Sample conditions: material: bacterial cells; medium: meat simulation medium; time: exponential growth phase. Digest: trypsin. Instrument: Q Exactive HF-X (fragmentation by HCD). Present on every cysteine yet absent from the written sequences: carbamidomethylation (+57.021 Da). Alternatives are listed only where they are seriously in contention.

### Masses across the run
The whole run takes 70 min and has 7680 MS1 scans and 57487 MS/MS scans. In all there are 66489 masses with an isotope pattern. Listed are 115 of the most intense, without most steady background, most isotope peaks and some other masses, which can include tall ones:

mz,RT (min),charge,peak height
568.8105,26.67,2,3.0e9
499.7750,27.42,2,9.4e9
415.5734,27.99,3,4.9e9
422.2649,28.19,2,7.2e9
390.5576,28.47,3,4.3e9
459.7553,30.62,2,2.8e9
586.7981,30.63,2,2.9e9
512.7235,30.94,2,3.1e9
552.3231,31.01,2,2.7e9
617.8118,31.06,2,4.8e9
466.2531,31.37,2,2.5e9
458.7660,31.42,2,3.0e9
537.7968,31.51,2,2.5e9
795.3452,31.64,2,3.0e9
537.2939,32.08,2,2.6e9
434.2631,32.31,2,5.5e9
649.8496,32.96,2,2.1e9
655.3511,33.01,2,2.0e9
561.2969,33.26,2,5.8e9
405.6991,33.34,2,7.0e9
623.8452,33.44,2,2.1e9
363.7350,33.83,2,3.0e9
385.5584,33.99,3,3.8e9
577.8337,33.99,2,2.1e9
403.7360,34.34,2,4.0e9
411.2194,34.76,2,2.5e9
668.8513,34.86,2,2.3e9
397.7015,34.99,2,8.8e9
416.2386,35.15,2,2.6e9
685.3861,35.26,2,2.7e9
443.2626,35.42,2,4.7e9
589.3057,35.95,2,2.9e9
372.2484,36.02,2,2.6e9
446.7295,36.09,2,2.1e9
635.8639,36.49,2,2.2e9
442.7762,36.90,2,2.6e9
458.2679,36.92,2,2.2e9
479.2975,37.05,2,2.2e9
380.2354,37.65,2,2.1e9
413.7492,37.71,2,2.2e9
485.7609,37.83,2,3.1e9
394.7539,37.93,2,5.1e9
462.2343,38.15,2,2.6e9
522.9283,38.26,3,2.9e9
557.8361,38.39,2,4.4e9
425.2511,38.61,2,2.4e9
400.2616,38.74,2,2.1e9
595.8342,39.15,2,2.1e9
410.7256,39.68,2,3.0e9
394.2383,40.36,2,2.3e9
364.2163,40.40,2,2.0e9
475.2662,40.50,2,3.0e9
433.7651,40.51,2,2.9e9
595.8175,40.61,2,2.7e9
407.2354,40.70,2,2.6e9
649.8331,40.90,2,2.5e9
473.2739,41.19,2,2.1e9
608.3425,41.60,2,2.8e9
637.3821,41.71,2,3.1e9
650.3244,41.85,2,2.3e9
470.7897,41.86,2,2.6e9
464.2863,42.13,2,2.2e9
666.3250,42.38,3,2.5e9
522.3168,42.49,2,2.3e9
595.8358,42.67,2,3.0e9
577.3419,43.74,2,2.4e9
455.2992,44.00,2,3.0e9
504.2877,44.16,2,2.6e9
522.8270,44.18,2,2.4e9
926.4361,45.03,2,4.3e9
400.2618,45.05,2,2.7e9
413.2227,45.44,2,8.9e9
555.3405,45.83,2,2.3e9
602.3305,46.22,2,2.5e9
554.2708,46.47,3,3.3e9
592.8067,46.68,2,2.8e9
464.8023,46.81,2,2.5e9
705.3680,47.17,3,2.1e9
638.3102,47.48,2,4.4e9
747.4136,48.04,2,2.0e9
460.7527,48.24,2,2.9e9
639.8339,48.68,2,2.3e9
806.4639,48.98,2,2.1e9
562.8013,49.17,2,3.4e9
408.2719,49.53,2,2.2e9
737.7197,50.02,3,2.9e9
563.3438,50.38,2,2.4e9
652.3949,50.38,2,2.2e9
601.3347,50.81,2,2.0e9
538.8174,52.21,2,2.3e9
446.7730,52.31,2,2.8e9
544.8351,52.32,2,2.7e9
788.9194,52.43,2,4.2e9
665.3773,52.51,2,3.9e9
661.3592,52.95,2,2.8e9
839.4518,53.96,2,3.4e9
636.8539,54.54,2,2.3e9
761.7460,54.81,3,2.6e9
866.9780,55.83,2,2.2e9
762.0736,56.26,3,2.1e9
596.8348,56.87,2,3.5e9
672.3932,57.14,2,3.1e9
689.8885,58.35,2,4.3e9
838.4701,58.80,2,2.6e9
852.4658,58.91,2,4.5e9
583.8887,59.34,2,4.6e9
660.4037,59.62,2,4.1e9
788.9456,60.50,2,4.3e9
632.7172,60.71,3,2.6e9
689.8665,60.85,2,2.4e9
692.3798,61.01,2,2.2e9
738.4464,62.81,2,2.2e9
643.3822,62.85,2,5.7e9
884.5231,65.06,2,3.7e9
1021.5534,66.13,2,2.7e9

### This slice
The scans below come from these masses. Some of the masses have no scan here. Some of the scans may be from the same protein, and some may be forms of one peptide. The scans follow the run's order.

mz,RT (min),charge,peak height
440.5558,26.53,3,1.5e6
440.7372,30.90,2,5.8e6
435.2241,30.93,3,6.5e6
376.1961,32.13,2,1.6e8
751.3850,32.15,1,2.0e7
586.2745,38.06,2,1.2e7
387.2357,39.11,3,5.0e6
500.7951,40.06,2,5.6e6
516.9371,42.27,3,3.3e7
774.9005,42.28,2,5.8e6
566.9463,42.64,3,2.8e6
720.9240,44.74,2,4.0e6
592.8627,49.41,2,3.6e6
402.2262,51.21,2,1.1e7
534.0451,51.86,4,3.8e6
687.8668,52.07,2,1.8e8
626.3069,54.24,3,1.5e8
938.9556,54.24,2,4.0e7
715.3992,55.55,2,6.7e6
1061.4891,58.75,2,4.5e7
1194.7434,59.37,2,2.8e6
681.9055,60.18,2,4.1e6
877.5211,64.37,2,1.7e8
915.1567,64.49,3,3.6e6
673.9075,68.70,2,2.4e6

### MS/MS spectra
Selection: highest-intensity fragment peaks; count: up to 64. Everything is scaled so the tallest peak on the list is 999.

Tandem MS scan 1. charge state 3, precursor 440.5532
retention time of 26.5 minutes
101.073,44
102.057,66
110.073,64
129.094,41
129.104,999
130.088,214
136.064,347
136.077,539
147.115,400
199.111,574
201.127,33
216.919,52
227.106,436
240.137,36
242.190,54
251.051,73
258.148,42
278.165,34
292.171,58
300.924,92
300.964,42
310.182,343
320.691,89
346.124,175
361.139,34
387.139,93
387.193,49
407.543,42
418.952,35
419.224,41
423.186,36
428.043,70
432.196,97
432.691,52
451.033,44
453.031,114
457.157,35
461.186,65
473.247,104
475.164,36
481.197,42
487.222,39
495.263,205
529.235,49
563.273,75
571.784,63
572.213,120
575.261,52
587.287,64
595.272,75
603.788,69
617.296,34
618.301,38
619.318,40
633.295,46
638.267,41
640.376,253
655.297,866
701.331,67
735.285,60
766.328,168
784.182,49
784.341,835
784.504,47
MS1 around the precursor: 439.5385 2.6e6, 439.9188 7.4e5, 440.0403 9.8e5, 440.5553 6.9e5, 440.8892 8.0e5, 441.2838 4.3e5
Identified fragments: 102.057 -> imm. E; 129.104 -> y1-H2O; 130.088 -> y1-NH3; 136.077 -> imm. Y; 147.115 -> y1; 242.190 -> b2; 292.171 -> y2-H2O; 310.182 -> y2; 419.224 -> parent-CH4SO+++; 473.247 -> y3; 571.784 -> y9-CH4SO++; 587.287 -> y4; 595.272 -> y9-NH3++; 603.788 -> y9++; 619.318 -> b5; 701.331 -> y5
Candidate peptides: {"LKETM(+15.99)NNYYK": "very strong"}

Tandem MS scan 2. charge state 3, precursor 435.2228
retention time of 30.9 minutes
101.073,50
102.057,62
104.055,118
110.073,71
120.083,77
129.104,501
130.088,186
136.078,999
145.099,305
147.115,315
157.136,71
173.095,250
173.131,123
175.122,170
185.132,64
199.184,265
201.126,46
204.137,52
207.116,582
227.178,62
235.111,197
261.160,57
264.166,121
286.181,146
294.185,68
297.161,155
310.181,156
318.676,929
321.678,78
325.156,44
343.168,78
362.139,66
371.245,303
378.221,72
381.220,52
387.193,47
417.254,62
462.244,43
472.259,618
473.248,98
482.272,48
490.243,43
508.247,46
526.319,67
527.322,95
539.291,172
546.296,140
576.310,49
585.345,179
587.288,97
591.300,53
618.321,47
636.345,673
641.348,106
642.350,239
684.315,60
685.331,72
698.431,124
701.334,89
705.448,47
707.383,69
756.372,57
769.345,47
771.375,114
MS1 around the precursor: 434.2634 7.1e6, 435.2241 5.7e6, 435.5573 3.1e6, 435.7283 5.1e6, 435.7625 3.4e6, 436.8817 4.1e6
Relative to scan 1, the neutral mass is about 15.99 Da lighter. Recurring here: that scan's y1, y2, y3, y4 and y5.
Identified fragments: 102.057 -> imm. E; 104.055 -> imm. M; 129.104 -> y1-H2O; 130.088 -> y1-NH3; 136.078 -> imm. Y; 147.115 -> y1; 310.181 -> y2; 473.248 -> y3; 587.288 -> y4; 684.315 -> y5-NH3; 701.334 -> y5
Candidate peptides: {"LKETMNNYYK": "very strong"}
Further peaks fit a co-eluting peptide: TAIIPNNK (2+), giving 173.095 -> b2; 261.160 -> y2; 286.181 -> b3; 472.259 -> y4; 585.345 -> y5; 698.431 -> y6

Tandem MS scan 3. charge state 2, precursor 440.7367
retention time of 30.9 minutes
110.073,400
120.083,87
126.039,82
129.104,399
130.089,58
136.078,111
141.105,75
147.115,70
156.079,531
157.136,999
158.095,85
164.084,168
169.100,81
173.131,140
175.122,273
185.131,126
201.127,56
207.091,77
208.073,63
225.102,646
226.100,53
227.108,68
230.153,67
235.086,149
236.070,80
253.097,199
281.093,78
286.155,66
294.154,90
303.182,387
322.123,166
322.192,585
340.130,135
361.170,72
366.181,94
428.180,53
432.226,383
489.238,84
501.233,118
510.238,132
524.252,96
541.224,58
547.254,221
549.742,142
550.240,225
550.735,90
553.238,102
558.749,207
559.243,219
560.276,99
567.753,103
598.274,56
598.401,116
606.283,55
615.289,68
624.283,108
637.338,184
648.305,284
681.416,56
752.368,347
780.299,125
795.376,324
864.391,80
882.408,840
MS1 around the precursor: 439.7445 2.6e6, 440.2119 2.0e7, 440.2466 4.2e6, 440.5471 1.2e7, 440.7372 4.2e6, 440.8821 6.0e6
Identified fragments: 120.083 -> imm. F; 158.095 -> y1-NH3; 175.122 -> y1; 227.108 -> b2-NH3; 322.192 -> y2; 432.226 -> parent-NH3++; 524.252 -> y4; 637.338 -> y5; 752.368 -> y6
Candidate peptides: {"KDLSDFR": "strong"}

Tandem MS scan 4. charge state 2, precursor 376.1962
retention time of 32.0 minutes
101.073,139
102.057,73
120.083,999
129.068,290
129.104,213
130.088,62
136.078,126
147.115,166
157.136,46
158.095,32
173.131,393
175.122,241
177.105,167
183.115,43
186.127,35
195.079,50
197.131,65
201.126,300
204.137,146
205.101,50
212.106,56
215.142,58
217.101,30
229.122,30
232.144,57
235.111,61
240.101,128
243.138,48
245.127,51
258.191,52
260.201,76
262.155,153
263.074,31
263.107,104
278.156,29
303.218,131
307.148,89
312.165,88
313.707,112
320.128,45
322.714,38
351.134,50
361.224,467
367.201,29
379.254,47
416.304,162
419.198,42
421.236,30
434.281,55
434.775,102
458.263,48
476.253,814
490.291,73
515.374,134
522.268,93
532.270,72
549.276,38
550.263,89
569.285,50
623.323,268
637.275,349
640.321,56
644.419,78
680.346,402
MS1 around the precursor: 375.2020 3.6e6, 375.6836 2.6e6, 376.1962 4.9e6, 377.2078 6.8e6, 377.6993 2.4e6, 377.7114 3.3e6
Identified fragments: 101.073 -> a2; 120.083 -> imm. F; 129.068 -> b2; 158.095 -> y1-NH3; 175.122 -> y1; 177.105 -> int. GF-CO; 205.101 -> int. GF; 235.111 -> int. FD-CO; 245.127 -> y2-NH3; 262.155 -> y2; 263.107 -> int. FD; 312.165 -> y5++; 320.128 -> int. GFD; 361.224 -> y3; 419.198 -> int. GFDV; 476.253 -> y4; 623.323 -> y5; 680.346 -> y6
Candidate peptides: {"AGFDVSR": "very strong"}

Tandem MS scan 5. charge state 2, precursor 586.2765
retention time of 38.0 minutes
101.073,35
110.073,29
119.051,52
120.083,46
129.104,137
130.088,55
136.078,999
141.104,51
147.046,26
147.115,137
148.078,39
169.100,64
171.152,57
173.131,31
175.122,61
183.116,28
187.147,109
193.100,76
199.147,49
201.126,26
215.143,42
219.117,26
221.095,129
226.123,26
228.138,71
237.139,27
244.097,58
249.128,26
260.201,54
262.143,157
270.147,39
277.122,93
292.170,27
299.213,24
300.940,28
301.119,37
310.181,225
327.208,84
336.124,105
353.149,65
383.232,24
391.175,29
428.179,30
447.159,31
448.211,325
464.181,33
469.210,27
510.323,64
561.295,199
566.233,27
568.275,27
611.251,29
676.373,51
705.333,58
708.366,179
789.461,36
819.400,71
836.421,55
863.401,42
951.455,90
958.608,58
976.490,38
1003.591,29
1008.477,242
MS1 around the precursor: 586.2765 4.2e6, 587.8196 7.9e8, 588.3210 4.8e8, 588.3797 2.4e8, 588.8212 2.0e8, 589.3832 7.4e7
Identified fragments: 101.073 -> imm. Q; 120.083 -> imm. F; 129.104 -> y1-H2O; 130.088 -> y1-NH3; 136.078 -> imm. Y; 147.115 -> y1; 193.100 -> a2; 221.095 -> b2; 244.097 -> int. DQ; 262.143 -> y2; 301.119 -> int. GDQ; 336.124 -> b3; 447.159 -> b4-NH3; 448.211 -> y4; 464.181 -> b4; 561.295 -> y5; 611.251 -> b5; 708.366 -> y6; 819.400 -> y7-NH3; 836.421 -> y7; 951.455 -> y8; 1008.477 -> y9
Candidate peptides: {"YGDQFIGEDK": "very strong"}

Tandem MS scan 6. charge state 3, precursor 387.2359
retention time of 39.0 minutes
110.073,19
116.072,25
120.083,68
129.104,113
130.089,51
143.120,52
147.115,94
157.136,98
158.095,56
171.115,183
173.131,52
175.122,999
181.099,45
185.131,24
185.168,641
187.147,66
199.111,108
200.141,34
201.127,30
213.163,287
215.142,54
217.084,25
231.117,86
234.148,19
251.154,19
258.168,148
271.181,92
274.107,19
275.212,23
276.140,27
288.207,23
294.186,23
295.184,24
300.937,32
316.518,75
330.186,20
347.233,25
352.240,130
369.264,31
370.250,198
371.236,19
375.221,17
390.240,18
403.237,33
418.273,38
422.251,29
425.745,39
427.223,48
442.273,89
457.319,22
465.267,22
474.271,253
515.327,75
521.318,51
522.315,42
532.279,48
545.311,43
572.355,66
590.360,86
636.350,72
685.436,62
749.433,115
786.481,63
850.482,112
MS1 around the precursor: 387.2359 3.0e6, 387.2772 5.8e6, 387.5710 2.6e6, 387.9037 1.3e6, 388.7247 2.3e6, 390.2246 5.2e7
Identified fragments: 129.104 -> y1-H2O; 130.089 -> y1-NH3; 147.115 -> y1; 185.168 -> a2; 213.163 -> b2; 275.212 -> y2; 316.518 -> y8+++; 375.221 -> y6++; 422.251 -> y3; 425.745 -> y7++; 427.223 -> int. PTLD; 442.273 -> y8-CH4SO++; 457.319 -> y4-CH4SO; 465.267 -> y8-H2O++; 474.271 -> y8++; 521.318 -> y4; 636.350 -> y5; 685.436 -> y6-CH4SO; 749.433 -> y6; 786.481 -> y7-CH4SO; 850.482 -> y7
Candidate peptides: {"VLPTLDVM(+15.99)KK": "very strong"}

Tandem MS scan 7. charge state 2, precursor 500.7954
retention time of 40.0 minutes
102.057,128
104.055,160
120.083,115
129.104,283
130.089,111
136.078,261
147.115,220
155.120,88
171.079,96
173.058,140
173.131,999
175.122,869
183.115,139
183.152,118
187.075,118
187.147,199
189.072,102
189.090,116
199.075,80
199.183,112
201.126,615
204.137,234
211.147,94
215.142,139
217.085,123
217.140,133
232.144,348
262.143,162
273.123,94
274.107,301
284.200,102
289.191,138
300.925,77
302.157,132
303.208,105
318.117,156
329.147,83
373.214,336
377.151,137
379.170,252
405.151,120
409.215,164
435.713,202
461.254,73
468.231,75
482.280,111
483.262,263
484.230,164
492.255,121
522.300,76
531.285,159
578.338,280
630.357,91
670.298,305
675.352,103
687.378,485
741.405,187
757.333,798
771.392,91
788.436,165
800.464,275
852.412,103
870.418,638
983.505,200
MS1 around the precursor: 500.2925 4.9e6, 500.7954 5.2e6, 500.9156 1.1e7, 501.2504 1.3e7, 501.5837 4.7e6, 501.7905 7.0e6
Identified fragments: 102.057 -> imm. E; 129.104 -> y1-H2O; 130.089 -> y1-NH3; 147.115 -> y1; 173.131 -> a2; 183.115 -> b2-H2O; 201.126 -> b2; 284.200 -> int. LIG; 373.214 -> y3; 531.285 -> y5; 630.357 -> y6; 687.378 -> y7; 800.464 -> y8
Candidate peptides: {"SLIGVSAPEK": "very strong"}

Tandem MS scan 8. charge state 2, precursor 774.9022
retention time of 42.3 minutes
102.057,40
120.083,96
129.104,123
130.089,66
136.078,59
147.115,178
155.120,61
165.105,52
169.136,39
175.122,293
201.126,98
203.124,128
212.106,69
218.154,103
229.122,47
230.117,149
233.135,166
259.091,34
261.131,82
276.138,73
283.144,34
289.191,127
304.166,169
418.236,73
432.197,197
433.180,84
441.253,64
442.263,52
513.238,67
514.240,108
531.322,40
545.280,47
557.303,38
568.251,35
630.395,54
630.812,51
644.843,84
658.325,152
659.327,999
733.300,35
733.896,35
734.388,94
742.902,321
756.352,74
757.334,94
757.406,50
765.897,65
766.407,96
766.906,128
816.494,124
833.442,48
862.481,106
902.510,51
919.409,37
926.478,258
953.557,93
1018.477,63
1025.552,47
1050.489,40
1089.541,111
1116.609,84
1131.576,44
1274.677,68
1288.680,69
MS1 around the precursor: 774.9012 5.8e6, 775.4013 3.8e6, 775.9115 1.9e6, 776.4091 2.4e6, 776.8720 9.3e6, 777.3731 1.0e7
Identified fragments: 102.057 -> imm. E; 129.104 -> y1-H2O; 130.089 -> y1-NH3; 136.078 -> imm. Y; 147.115 -> y1; 201.126 -> y2-NH3; 218.154 -> y2; 233.135 -> a2; 261.131 -> b2; 289.191 -> y3; 418.236 -> y4; 433.180 -> b4; 531.322 -> y5; 630.395 -> y6; 630.812 -> b11++; 644.843 -> y12++; 733.300 -> b6; 742.902 -> parent-CH4SO++; 765.897 -> parent-H2O++; 816.494 -> y8; 919.409 -> b8; 953.557 -> y9; 1018.477 -> b9; 1131.576 -> b10; 1288.680 -> y12
Candidate peptides: {"M(+15.99)LGDYHSVVIEAAK": "very strong"}

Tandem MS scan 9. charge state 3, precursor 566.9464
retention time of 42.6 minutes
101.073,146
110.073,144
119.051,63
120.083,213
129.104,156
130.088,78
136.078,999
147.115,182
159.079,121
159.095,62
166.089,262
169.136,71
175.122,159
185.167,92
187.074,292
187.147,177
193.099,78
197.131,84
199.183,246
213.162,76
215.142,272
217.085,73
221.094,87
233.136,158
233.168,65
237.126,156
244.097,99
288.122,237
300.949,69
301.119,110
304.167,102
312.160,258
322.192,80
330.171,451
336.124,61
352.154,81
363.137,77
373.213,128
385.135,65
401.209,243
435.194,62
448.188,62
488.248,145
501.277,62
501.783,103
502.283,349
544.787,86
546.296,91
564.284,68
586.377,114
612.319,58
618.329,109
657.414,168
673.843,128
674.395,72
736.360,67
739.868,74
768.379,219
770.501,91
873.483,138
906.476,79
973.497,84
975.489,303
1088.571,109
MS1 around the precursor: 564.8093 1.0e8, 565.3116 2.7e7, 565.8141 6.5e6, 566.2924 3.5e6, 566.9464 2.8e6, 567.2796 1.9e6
Against scan 5, the neutral mass is about 527.28 Da heavier. Recurring here: that scan's b2 and b3. Moved by the same mass: that scan's y1 to 674.395 (y5 here), y4 to 975.489 (y8 here), y5 to 1088.571 (y9 here).
Identified fragments: 101.073 -> imm. Q; 120.083 -> imm. F; 136.078 -> imm. Y; 175.122 -> y1; 193.099 -> a2; 221.094 -> b2; 301.119 -> int. GDQ; 304.167 -> y2; 336.124 -> b3; 448.188 -> int. GDQF; 488.248 -> y8++; 544.787 -> y9++; 546.296 -> y4; 618.329 -> y10++; 673.843 -> y11-NH3++; 674.395 -> y5; 739.868 -> y12++; 768.379 -> y13++; 975.489 -> y8; 1088.571 -> y9
Candidate peptides: {"YGDQFIGEDKLEER": "very strong"}
Further peaks fit a co-eluting peptide: M(+15.99)SQLAGIIQR (2+), giving 363.137 -> b3; 586.377 -> y5; 657.414 -> y6; 770.501 -> y7

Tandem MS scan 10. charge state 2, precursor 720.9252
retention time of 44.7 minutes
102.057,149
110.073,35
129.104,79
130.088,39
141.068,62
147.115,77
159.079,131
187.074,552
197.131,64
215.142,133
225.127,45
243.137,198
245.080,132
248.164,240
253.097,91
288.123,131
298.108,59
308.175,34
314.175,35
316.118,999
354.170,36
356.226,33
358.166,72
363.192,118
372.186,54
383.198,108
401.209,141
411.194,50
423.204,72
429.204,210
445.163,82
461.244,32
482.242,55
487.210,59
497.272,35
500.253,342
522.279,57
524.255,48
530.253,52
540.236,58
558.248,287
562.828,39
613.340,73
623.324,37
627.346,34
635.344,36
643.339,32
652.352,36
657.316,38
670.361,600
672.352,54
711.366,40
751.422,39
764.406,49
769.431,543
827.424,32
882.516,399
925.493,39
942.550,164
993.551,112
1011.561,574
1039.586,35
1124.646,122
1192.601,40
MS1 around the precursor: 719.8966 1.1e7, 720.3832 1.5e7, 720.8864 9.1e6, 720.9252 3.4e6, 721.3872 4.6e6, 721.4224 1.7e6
Identified fragments: 613.340 -> y5-H2O; 627.346 -> y11-NH3++; 925.493 -> y8-NH3; 942.550 -> y8
Candidate peptides: {"IGISQPTLSQQIR": "weak"}

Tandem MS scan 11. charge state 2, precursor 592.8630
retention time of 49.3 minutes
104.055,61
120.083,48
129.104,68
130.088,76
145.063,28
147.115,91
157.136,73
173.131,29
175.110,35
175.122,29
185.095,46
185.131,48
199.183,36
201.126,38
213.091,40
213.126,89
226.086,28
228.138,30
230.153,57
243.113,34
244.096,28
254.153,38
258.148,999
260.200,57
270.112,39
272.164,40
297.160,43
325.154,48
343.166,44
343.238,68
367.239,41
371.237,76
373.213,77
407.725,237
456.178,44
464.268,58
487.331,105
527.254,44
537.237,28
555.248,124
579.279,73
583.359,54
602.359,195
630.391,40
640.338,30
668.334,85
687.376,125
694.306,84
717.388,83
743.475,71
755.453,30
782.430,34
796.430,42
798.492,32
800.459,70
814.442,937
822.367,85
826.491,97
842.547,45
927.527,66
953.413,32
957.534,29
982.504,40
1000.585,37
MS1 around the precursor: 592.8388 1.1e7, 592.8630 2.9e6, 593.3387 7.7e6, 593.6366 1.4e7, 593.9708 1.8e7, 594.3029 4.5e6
Against scan 7, the neutral mass is about 184.14 Da heavier. Recurring here: that scan's y1, y3, y7 and y8.
Identified fragments: 129.104 -> y1-H2O; 130.088 -> y1-NH3; 147.115 -> y1; 157.136 -> a2; 185.131 -> b2; 254.153 -> b3-H2O; 258.148 -> y2-H2O; 272.164 -> b3; 367.239 -> b4-H2O; 371.237 -> int. SLIG; 373.213 -> y3; 687.376 -> y7; 800.459 -> y8; 1000.585 -> y10
Candidate peptides: {"ALSLIGVSAPEK": "strong"}

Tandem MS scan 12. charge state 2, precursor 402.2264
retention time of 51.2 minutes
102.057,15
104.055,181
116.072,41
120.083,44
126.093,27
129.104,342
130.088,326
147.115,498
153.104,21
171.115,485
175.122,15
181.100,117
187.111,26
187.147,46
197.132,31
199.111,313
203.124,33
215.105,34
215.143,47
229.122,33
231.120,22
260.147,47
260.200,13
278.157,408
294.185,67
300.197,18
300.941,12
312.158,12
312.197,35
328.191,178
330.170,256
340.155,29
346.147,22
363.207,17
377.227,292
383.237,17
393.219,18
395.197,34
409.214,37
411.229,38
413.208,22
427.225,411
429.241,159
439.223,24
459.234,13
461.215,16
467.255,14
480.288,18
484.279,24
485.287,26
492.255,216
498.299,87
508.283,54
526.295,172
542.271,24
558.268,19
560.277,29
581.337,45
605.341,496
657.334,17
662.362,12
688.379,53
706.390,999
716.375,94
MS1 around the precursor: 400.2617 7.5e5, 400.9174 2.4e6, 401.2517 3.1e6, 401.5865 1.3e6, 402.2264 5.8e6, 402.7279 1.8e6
Identified fragments: 104.055 -> imm. M; 129.104 -> y1-H2O; 130.088 -> y1-NH3; 147.115 -> y1; 171.115 -> a2; 181.100 -> b2-H2O; 187.111 -> int. DV-CO; 187.147 -> int. TL-CO; 197.132 -> int. TL-H2O; 199.111 -> b2; 203.124 -> int. VM-CO; 215.105 -> int. DV; 215.143 -> int. TL; 229.122 -> int. LD; 231.120 -> int. VM; 260.147 -> y2-H2O; 278.157 -> y2; 294.185 -> b3-H2O; 312.158 -> int. TLD-H2O; 312.197 -> b3; 328.191 -> int. LDV; 330.170 -> int. TLD; 346.147 -> int. DVM; 377.227 -> y3; 393.219 -> parent-H2O++; 409.214 -> b4-H2O; 427.225 -> b4; 429.241 -> int. TLDV; 459.234 -> int. LDVM; 492.255 -> y4; 498.299 -> a5; 508.283 -> b5-H2O; 526.295 -> b5; 605.341 -> y5; 657.334 -> b6; 688.379 -> y6-H2O; 706.390 -> y6
Candidate peptides: {"PTLDVMK": "very strong"}

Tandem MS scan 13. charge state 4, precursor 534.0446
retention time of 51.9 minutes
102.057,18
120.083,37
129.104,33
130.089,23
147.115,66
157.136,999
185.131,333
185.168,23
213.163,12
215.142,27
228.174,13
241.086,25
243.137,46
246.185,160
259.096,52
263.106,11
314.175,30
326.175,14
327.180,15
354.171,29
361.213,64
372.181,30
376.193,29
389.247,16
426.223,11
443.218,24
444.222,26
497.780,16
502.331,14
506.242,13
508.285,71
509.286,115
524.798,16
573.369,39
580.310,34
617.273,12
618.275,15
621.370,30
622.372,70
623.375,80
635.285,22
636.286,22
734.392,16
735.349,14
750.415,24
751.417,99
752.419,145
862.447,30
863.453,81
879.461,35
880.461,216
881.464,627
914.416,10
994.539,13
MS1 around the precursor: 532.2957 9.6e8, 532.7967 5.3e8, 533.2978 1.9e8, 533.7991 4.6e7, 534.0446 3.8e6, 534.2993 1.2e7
Identified fragments: no assignments
Candidate peptides: no confident match

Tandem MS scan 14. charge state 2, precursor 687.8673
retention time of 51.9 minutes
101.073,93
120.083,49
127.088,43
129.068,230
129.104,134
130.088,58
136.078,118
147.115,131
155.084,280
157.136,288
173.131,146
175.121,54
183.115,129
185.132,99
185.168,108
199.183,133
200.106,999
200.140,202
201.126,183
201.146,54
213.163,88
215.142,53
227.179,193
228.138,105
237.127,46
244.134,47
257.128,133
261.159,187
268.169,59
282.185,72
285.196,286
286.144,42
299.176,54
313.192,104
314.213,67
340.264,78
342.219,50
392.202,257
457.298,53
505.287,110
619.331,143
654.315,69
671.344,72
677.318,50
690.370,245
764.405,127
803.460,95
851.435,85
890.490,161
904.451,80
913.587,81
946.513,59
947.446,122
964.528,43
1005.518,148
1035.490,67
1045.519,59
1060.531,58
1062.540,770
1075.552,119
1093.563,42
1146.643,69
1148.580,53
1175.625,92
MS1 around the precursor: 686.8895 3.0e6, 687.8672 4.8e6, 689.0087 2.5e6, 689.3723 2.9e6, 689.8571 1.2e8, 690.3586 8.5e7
Identified fragments: 101.073 -> a2; 129.068 -> b2; 129.104 -> y1-H2O; 130.088 -> y1-NH3; 147.115 -> y1; 157.136 -> int. AI-CO; 173.131 -> int. SL-CO; 183.115 -> int. SL-H2O; 185.132 -> int. AI; 200.106 -> b3; 201.126 -> int. SL; 228.138 -> int. NI; 244.134 -> y2-NH3; 261.159 -> y2; 285.196 -> a4; 286.144 -> int. IGD; 299.176 -> int. LAN; 313.192 -> b4; 392.202 -> y3; 505.287 -> y4; 619.331 -> y5; 690.370 -> y6; 803.460 -> y7; 890.490 -> y8; 1005.518 -> y9; 1045.519 -> y10-NH3; 1062.540 -> y10; 1175.625 -> y11
Candidate peptides: {"GAAIGDSLANIMNK": "very strong"}
Further peaks fit a co-eluting peptide: ILLMVQAGDATDK (2+), giving 227.179 -> b2; 340.264 -> b3; 677.318 -> y7; 904.451 -> y9; 1035.490 -> y10; 1148.580 -> y11

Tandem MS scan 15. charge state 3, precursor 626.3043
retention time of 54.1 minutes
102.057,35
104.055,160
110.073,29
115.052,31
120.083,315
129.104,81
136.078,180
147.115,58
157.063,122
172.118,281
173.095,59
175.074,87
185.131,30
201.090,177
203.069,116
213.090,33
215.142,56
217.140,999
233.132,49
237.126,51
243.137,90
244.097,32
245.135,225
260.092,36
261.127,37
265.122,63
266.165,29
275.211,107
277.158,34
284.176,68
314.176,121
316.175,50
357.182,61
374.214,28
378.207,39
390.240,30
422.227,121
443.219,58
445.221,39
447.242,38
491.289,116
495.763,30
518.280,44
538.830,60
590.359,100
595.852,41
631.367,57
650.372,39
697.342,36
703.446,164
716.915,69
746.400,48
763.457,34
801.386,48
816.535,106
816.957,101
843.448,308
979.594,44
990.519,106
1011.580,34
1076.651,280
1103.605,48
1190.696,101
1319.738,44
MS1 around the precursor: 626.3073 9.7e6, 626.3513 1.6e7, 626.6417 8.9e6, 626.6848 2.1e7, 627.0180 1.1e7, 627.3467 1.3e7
Identified fragments: 110.073 -> imm. H; 120.083 -> imm. F; 129.104 -> y1-H2O; 136.078 -> imm. Y; 147.115 -> y1; 175.074 -> a2; 203.069 -> b2; 260.092 -> b3; 266.165 -> y2-H2O; 284.176 -> y2; 378.207 -> int. TYL; 422.227 -> y7++; 447.242 -> y3; 495.763 -> y8++; 518.280 -> y4; 631.367 -> y5; 697.342 -> int. PDIAYH; 746.400 -> y6; 843.448 -> y7; 990.519 -> y8; 1103.605 -> y9
Candidate peptides: {"SDGSYTYLFPDIAYHK": "very strong"}
Further peaks fit a co-eluting peptide: MIAELENPYILVTDKK (3+), giving 245.135 -> b2; 275.211 -> y2; 316.175 -> b3; 390.240 -> y3; 445.221 -> b4; 491.289 -> y4; 590.359 -> y5; 703.446 -> y6; 816.535 -> y7; 979.594 -> y8; 1076.651 -> y9; 1190.696 -> y10; 1319.738 -> y11

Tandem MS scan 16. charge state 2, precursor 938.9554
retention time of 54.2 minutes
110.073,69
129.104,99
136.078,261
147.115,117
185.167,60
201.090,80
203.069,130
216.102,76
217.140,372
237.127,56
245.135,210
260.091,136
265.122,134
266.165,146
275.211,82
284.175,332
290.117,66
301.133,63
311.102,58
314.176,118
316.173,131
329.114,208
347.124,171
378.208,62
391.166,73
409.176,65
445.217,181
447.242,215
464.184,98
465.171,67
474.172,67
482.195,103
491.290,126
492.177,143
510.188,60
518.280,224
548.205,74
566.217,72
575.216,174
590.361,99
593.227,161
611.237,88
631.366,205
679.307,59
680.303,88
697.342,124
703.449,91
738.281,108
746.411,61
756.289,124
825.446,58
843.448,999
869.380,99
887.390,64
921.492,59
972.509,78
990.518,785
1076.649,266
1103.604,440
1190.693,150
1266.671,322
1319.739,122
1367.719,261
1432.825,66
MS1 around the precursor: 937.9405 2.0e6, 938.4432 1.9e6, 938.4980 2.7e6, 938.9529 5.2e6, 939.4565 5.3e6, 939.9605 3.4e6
The same neutral mass as scan 15, in a different charge state and at about the same time. Recurring here: scan 15's y1, y2, y3, y4, y5, y7, y8 and y9.
Identified fragments: 110.073 -> imm. H; 129.104 -> y1-H2O; 136.078 -> imm. Y; 147.115 -> y1; 203.069 -> b2; 237.127 -> int. YT-CO; 260.091 -> b3; 265.122 -> int. YT; 266.165 -> y2-H2O; 284.175 -> y2; 301.133 -> int. YH; 329.114 -> b4-H2O; 347.124 -> b4; 378.208 -> int. TYL; 409.176 -> int. GSYT; 447.242 -> y3; 482.195 -> a5; 492.177 -> b5-H2O; 510.188 -> b5; 518.280 -> y4; 593.227 -> b6-H2O; 611.237 -> b6; 631.366 -> y5; 697.342 -> int. PDIAYH; 756.289 -> b7-H2O; 843.448 -> y7; 869.380 -> b8-H2O; 887.390 -> b8; 972.509 -> y8-H2O; 990.518 -> y8; 1103.604 -> y9; 1266.671 -> y10; 1367.719 -> y11
Candidate peptides: {"SDGSYTYLFPDIAYHK": "very strong"}
Further peaks fit a co-eluting peptide: MIAELENPYILVTDKK (2+), giving 245.135 -> b2; 275.211 -> y2; 316.173 -> b3; 445.217 -> b4; 491.290 -> y4; 590.361 -> y5; 703.449 -> y6; 1076.649 -> y9; 1190.693 -> y10; 1319.739 -> y11; 1432.825 -> y12

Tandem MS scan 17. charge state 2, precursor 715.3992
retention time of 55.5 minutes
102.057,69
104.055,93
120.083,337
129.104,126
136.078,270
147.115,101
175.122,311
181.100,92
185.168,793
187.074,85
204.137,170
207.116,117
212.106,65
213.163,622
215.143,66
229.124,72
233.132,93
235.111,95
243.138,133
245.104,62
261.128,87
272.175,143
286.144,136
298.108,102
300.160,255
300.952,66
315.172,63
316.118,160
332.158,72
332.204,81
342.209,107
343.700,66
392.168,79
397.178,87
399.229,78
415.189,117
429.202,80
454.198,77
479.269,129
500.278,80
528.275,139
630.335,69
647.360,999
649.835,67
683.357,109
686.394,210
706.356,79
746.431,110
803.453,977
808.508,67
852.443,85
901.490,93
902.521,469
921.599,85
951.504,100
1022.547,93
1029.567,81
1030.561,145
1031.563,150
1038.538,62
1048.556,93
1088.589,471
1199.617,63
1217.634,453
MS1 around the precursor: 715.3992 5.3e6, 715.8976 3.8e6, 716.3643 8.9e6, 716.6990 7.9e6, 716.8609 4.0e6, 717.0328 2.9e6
Identified fragments: 102.057 -> imm. E; 120.083 -> imm. F; 175.122 -> y1; 185.168 -> a2; 187.074 -> int. EG; 213.163 -> b2; 215.143 -> int. LE-CO; 243.138 -> int. LE; 286.144 -> int. GEV; 298.108 -> int. EGE-H2O; 300.160 -> int. LEG; 316.118 -> int. EGE; 342.209 -> b3; 399.229 -> b4; 415.189 -> int. EGEV; 429.202 -> int. LEGE; 500.278 -> a5; 528.275 -> b5; 630.335 -> y5-NH3; 647.360 -> y5; 746.431 -> y6; 803.453 -> y7; 902.521 -> y8; 1031.563 -> y9; 1088.589 -> y10; 1199.617 -> y11-H2O; 1217.634 -> y11
Candidate peptides: {"VLEGEVGVPLFDR": "very strong"}

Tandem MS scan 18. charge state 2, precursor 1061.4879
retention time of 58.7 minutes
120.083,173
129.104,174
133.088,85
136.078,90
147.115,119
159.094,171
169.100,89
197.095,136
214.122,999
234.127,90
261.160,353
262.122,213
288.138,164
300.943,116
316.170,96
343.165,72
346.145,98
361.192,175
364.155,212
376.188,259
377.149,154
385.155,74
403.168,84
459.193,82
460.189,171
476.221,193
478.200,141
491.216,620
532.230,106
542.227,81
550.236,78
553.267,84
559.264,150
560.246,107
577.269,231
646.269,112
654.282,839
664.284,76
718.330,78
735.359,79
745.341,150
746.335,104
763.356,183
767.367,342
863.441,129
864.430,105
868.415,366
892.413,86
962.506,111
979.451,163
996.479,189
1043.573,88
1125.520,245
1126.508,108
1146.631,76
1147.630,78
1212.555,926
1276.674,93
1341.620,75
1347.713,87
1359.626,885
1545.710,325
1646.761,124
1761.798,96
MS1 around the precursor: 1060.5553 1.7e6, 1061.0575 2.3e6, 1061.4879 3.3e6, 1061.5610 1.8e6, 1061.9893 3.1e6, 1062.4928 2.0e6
Identified fragments: 120.083 -> imm. F; 129.104 -> y1-H2O; 136.078 -> imm. Y; 147.115 -> y1; 159.094 -> imm. W; 197.095 -> b2-NH3; 214.122 -> b2; 234.127 -> int. NF-CO; 261.160 -> y2; 262.122 -> int. NF; 288.138 -> int. TW; 346.145 -> int. FDT-H2O; 361.192 -> b3; 364.155 -> int. FDT; 376.188 -> y3; 377.149 -> int. NFD; 385.155 -> int. DTW-H2O; 403.168 -> int. DTW; 459.193 -> b4-NH3; 476.221 -> b4; 478.200 -> int. NFDT; 491.216 -> y4; 550.236 -> int. FDTW; 559.264 -> b5-H2O; 560.246 -> b5-NH3; 577.269 -> b5; 654.282 -> y5; 735.359 -> a6; 745.341 -> b6-H2O; 763.356 -> b6; 767.367 -> y6; 868.415 -> y7; 892.413 -> b7-H2O; 979.451 -> y8-NH3; 996.479 -> y8; 1125.520 -> y9; 1126.508 -> b9; 1212.555 -> y10; 1341.620 -> y11-H2O; 1359.626 -> y11; 1545.710 -> y12; 1646.761 -> y13; 1761.798 -> y14
Candidate peptides: {"VNFDTWFSEQTLYDDNK": "very strong"}

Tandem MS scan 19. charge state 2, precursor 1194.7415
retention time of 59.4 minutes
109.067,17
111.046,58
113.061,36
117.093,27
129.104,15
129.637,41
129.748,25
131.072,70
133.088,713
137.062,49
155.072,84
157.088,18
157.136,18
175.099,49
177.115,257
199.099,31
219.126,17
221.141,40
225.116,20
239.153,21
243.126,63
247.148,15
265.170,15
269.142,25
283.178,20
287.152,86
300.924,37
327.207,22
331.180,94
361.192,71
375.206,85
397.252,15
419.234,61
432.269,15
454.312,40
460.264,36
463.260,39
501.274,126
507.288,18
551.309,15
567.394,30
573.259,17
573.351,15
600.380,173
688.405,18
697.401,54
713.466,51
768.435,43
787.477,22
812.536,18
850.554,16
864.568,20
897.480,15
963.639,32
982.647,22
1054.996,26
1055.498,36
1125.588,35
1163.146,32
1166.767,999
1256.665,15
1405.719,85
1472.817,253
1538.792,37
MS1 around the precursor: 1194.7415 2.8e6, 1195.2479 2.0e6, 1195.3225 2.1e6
Identified fragments: no assignments
Candidate peptides: no peptide assigned

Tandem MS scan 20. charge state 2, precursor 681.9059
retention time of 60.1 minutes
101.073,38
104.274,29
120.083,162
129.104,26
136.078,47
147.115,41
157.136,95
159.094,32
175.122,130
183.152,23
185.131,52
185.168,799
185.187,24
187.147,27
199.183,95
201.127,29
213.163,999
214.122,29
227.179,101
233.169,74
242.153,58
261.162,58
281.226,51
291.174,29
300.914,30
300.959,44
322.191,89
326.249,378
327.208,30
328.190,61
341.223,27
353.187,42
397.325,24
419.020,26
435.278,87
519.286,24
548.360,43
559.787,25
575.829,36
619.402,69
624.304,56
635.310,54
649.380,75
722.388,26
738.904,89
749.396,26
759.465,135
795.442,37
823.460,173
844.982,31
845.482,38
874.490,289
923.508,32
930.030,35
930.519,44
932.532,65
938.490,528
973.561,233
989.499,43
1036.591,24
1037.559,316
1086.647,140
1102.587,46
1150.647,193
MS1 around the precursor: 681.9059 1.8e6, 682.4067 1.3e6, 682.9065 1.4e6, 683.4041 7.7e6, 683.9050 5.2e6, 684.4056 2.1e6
Identified fragments: 120.083 -> imm. F; 157.136 -> int. AL-CO; 175.122 -> y1; 185.131 -> int. AL; 185.168 -> a2; 199.183 -> int. LL-CO; 213.163 -> b2; 227.179 -> int. LL; 233.169 -> int. LF-CO; 261.162 -> int. LF; 322.191 -> y2; 326.249 -> b3; 328.190 -> int. LVD; 435.278 -> y3; 519.286 -> y9++; 548.360 -> y4; 575.829 -> y10++; 619.402 -> y5; 759.465 -> y7-CH4SO; 823.460 -> y7; 874.490 -> y8-CH4SO; 938.490 -> y8; 973.561 -> y9-CH4SO; 1037.559 -> y9; 1086.647 -> y10-CH4SO; 1150.647 -> y10
Candidate peptides: {"VLLVDGM(+15.99)ALLFR": "very strong"}

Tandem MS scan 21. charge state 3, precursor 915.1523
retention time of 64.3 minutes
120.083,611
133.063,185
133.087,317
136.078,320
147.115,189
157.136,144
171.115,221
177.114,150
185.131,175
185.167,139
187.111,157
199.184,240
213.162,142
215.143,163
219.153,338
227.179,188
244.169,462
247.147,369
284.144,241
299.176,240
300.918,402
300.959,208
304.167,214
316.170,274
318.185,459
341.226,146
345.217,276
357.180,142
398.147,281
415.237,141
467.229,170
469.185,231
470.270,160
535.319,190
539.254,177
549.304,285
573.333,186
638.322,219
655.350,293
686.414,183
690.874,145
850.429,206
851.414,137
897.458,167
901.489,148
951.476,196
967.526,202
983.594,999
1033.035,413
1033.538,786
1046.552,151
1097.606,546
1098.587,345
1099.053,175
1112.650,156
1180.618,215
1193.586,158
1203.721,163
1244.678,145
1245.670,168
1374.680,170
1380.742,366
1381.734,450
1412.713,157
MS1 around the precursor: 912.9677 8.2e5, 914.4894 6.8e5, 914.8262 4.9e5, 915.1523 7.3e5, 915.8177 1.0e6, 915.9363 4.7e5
Identified fragments: 147.115 -> y1; 244.169 -> y2; 299.176 -> b3; 345.217 -> y3; 357.180 -> int. GIAD; 467.229 -> b5-H2O; 539.254 -> b6-NH3; 573.333 -> y5; 638.322 -> b7-NH3; 655.350 -> b7; 686.414 -> y6; 967.526 -> b11; 983.594 -> y9; 1245.670 -> y11; 1381.734 -> y13-CH4SO
Candidate peptides: {"QGIADAVIAAGLTDAEN(+0.98)M(+15.99)PSIILDTPK picked at isotope +2": "moderate", "QGIADAVIAAGLTDAENM(+15.99)PSIILDTPK picked at isotope +3": "very weak"}
The 1 Da shift has two readings: isotope or deamidation.

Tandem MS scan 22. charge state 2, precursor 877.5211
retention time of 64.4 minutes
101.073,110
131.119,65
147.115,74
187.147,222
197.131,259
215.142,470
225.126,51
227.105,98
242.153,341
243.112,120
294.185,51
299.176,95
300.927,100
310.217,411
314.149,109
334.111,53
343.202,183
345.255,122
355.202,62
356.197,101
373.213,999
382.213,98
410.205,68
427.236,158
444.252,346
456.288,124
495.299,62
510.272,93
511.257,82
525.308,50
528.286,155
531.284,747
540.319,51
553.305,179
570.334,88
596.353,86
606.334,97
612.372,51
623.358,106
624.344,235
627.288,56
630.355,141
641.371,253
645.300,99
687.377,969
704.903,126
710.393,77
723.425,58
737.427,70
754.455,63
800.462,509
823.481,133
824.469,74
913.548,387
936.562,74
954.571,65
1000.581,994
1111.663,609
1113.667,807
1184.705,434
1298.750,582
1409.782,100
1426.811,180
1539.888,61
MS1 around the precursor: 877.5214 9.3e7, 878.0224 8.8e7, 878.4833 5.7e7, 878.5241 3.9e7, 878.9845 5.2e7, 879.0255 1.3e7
Compared with scan 11, this peptide measures about 569.32 Da heavier. Recurring here: scan 11's y1, y3, y7, y8 and y10. Shifted by that mass: scan 11's b2 to 754.455 (b7 here).
Identified fragments: 101.073 -> imm. Q; 147.115 -> y1; 187.147 -> a2; 197.131 -> b2-H2O; 215.142 -> b2; 227.105 -> int. PE; 242.153 -> int. LQ; 243.112 -> int. QN; 299.176 -> int. NAL; 310.217 -> b3-H2O; 314.149 -> int. QNA; 343.202 -> int. TLQ; 355.202 -> y3-H2O; 356.197 -> int. LQN; 373.213 -> y3; 427.236 -> int. LQNA; 444.252 -> y4; 456.288 -> b4; 531.284 -> y5; 553.305 -> b5-NH3; 570.334 -> b5; 623.358 -> b6-H2O; 624.344 -> b6-NH3; 630.355 -> y6; 641.371 -> b6; 687.377 -> y7; 704.903 -> y14-H2O++; 737.427 -> b7-NH3; 754.455 -> b7; 800.462 -> y8; 823.481 -> b8-H2O; 824.469 -> b8-NH3; 913.548 -> y9; 936.562 -> b9-H2O; 954.571 -> b9; 1000.581 -> y10; 1113.667 -> y11; 1184.705 -> y12; 1298.750 -> y13; 1409.782 -> y14-NH3; 1426.811 -> y14; 1539.888 -> y15
Candidate peptides: {"ITLQNALSLIGVSAPEK": "very strong"}

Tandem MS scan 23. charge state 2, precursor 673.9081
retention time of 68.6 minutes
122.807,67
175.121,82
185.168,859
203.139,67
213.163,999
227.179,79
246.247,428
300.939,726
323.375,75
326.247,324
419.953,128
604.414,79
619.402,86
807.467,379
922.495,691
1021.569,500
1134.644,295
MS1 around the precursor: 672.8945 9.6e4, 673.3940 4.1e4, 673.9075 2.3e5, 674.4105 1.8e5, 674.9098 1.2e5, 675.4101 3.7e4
Against scan 20, this peptide measures about 16.00 Da lighter. Shared peaks include that scan's b2, b3, y1 and y5. Shifted by that mass: scan 20's y7 to 807.467, y8 to 922.495, y9 to 1021.569, y10 to 1134.644.
Identified fragments: 175.121 -> y1; 185.168 -> a2; 213.163 -> b2; 227.179 -> int. LL; 326.247 -> b3; 619.402 -> y5; 807.467 -> y7; 922.495 -> y8; 1021.569 -> y9; 1134.644 -> y10
Candidate peptides: {"VLLVDGMALLFR": "very strong"}

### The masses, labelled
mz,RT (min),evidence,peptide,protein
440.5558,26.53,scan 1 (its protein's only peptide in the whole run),LKETM(+15.99)NNYYK,Phospholipase (A0A1D2KBV0) (rests on one peptide)
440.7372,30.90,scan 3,KDLSDFR,argS
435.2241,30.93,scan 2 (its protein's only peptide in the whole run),LKETMNNYYK,Phospholipase (A0A1D2KBV0) (rests on one peptide)
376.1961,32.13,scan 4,AGFDVSR,argS
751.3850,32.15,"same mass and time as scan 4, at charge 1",AGFDVSR,argS
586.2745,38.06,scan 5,YGDQFIGEDK,argS
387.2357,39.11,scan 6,VLPTLDVM(+15.99)KK,argS
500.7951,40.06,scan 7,SLIGVSAPEK,argS
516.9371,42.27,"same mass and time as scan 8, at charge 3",M(+15.99)LGDYHSVVIEAAK,argS
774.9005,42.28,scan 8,M(+15.99)LGDYHSVVIEAAK,argS
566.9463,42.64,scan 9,YGDQFIGEDKLEER,argS
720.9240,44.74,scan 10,IGISQPTLSQQIR (uncertain),"LysR family transcriptional regulator (A0A1D2LNS2), if the peptide is right"
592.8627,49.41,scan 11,ALSLIGVSAPEK,argS
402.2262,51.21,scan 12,PTLDVMK,argS
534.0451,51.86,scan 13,unknown,-
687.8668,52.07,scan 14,GAAIGDSLANIMNK,argS
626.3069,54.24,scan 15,SDGSYTYLFPDIAYHK,argS
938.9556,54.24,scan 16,SDGSYTYLFPDIAYHK,argS
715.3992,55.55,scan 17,VLEGEVGVPLFDR,LysR family transcriptional regulator (A0A1D2LNS2)
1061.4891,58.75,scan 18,VNFDTWFSEQTLYDDNK,argS
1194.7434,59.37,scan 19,unknown,-
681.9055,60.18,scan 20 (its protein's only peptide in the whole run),VLLVDGM(+15.99)ALLFR,exnP (rests on one peptide)
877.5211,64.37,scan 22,ITLQNALSLIGVSAPEK,argS
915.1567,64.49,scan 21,QGIADAVIAAGLTDAEN(+0.98)M(+15.99)PSIILDTPK picked at isotope +2 (uncertain),argS
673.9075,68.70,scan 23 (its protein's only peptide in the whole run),VLLVDGMALLFR,exnP (rests on one peptide)

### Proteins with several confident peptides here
- Scans 3, 4, 5, 6, 7, 8, 9, 11, 12, 14, 15, 16, 18, 21 and 22: 14 peptides of Arginine--tRNA ligase (argS, A0A1D2LC11). These scans cover residues 13-39, 145-165, 218-231, 249-282, 311-326, 480-493 and 541-557 of its 558 residues.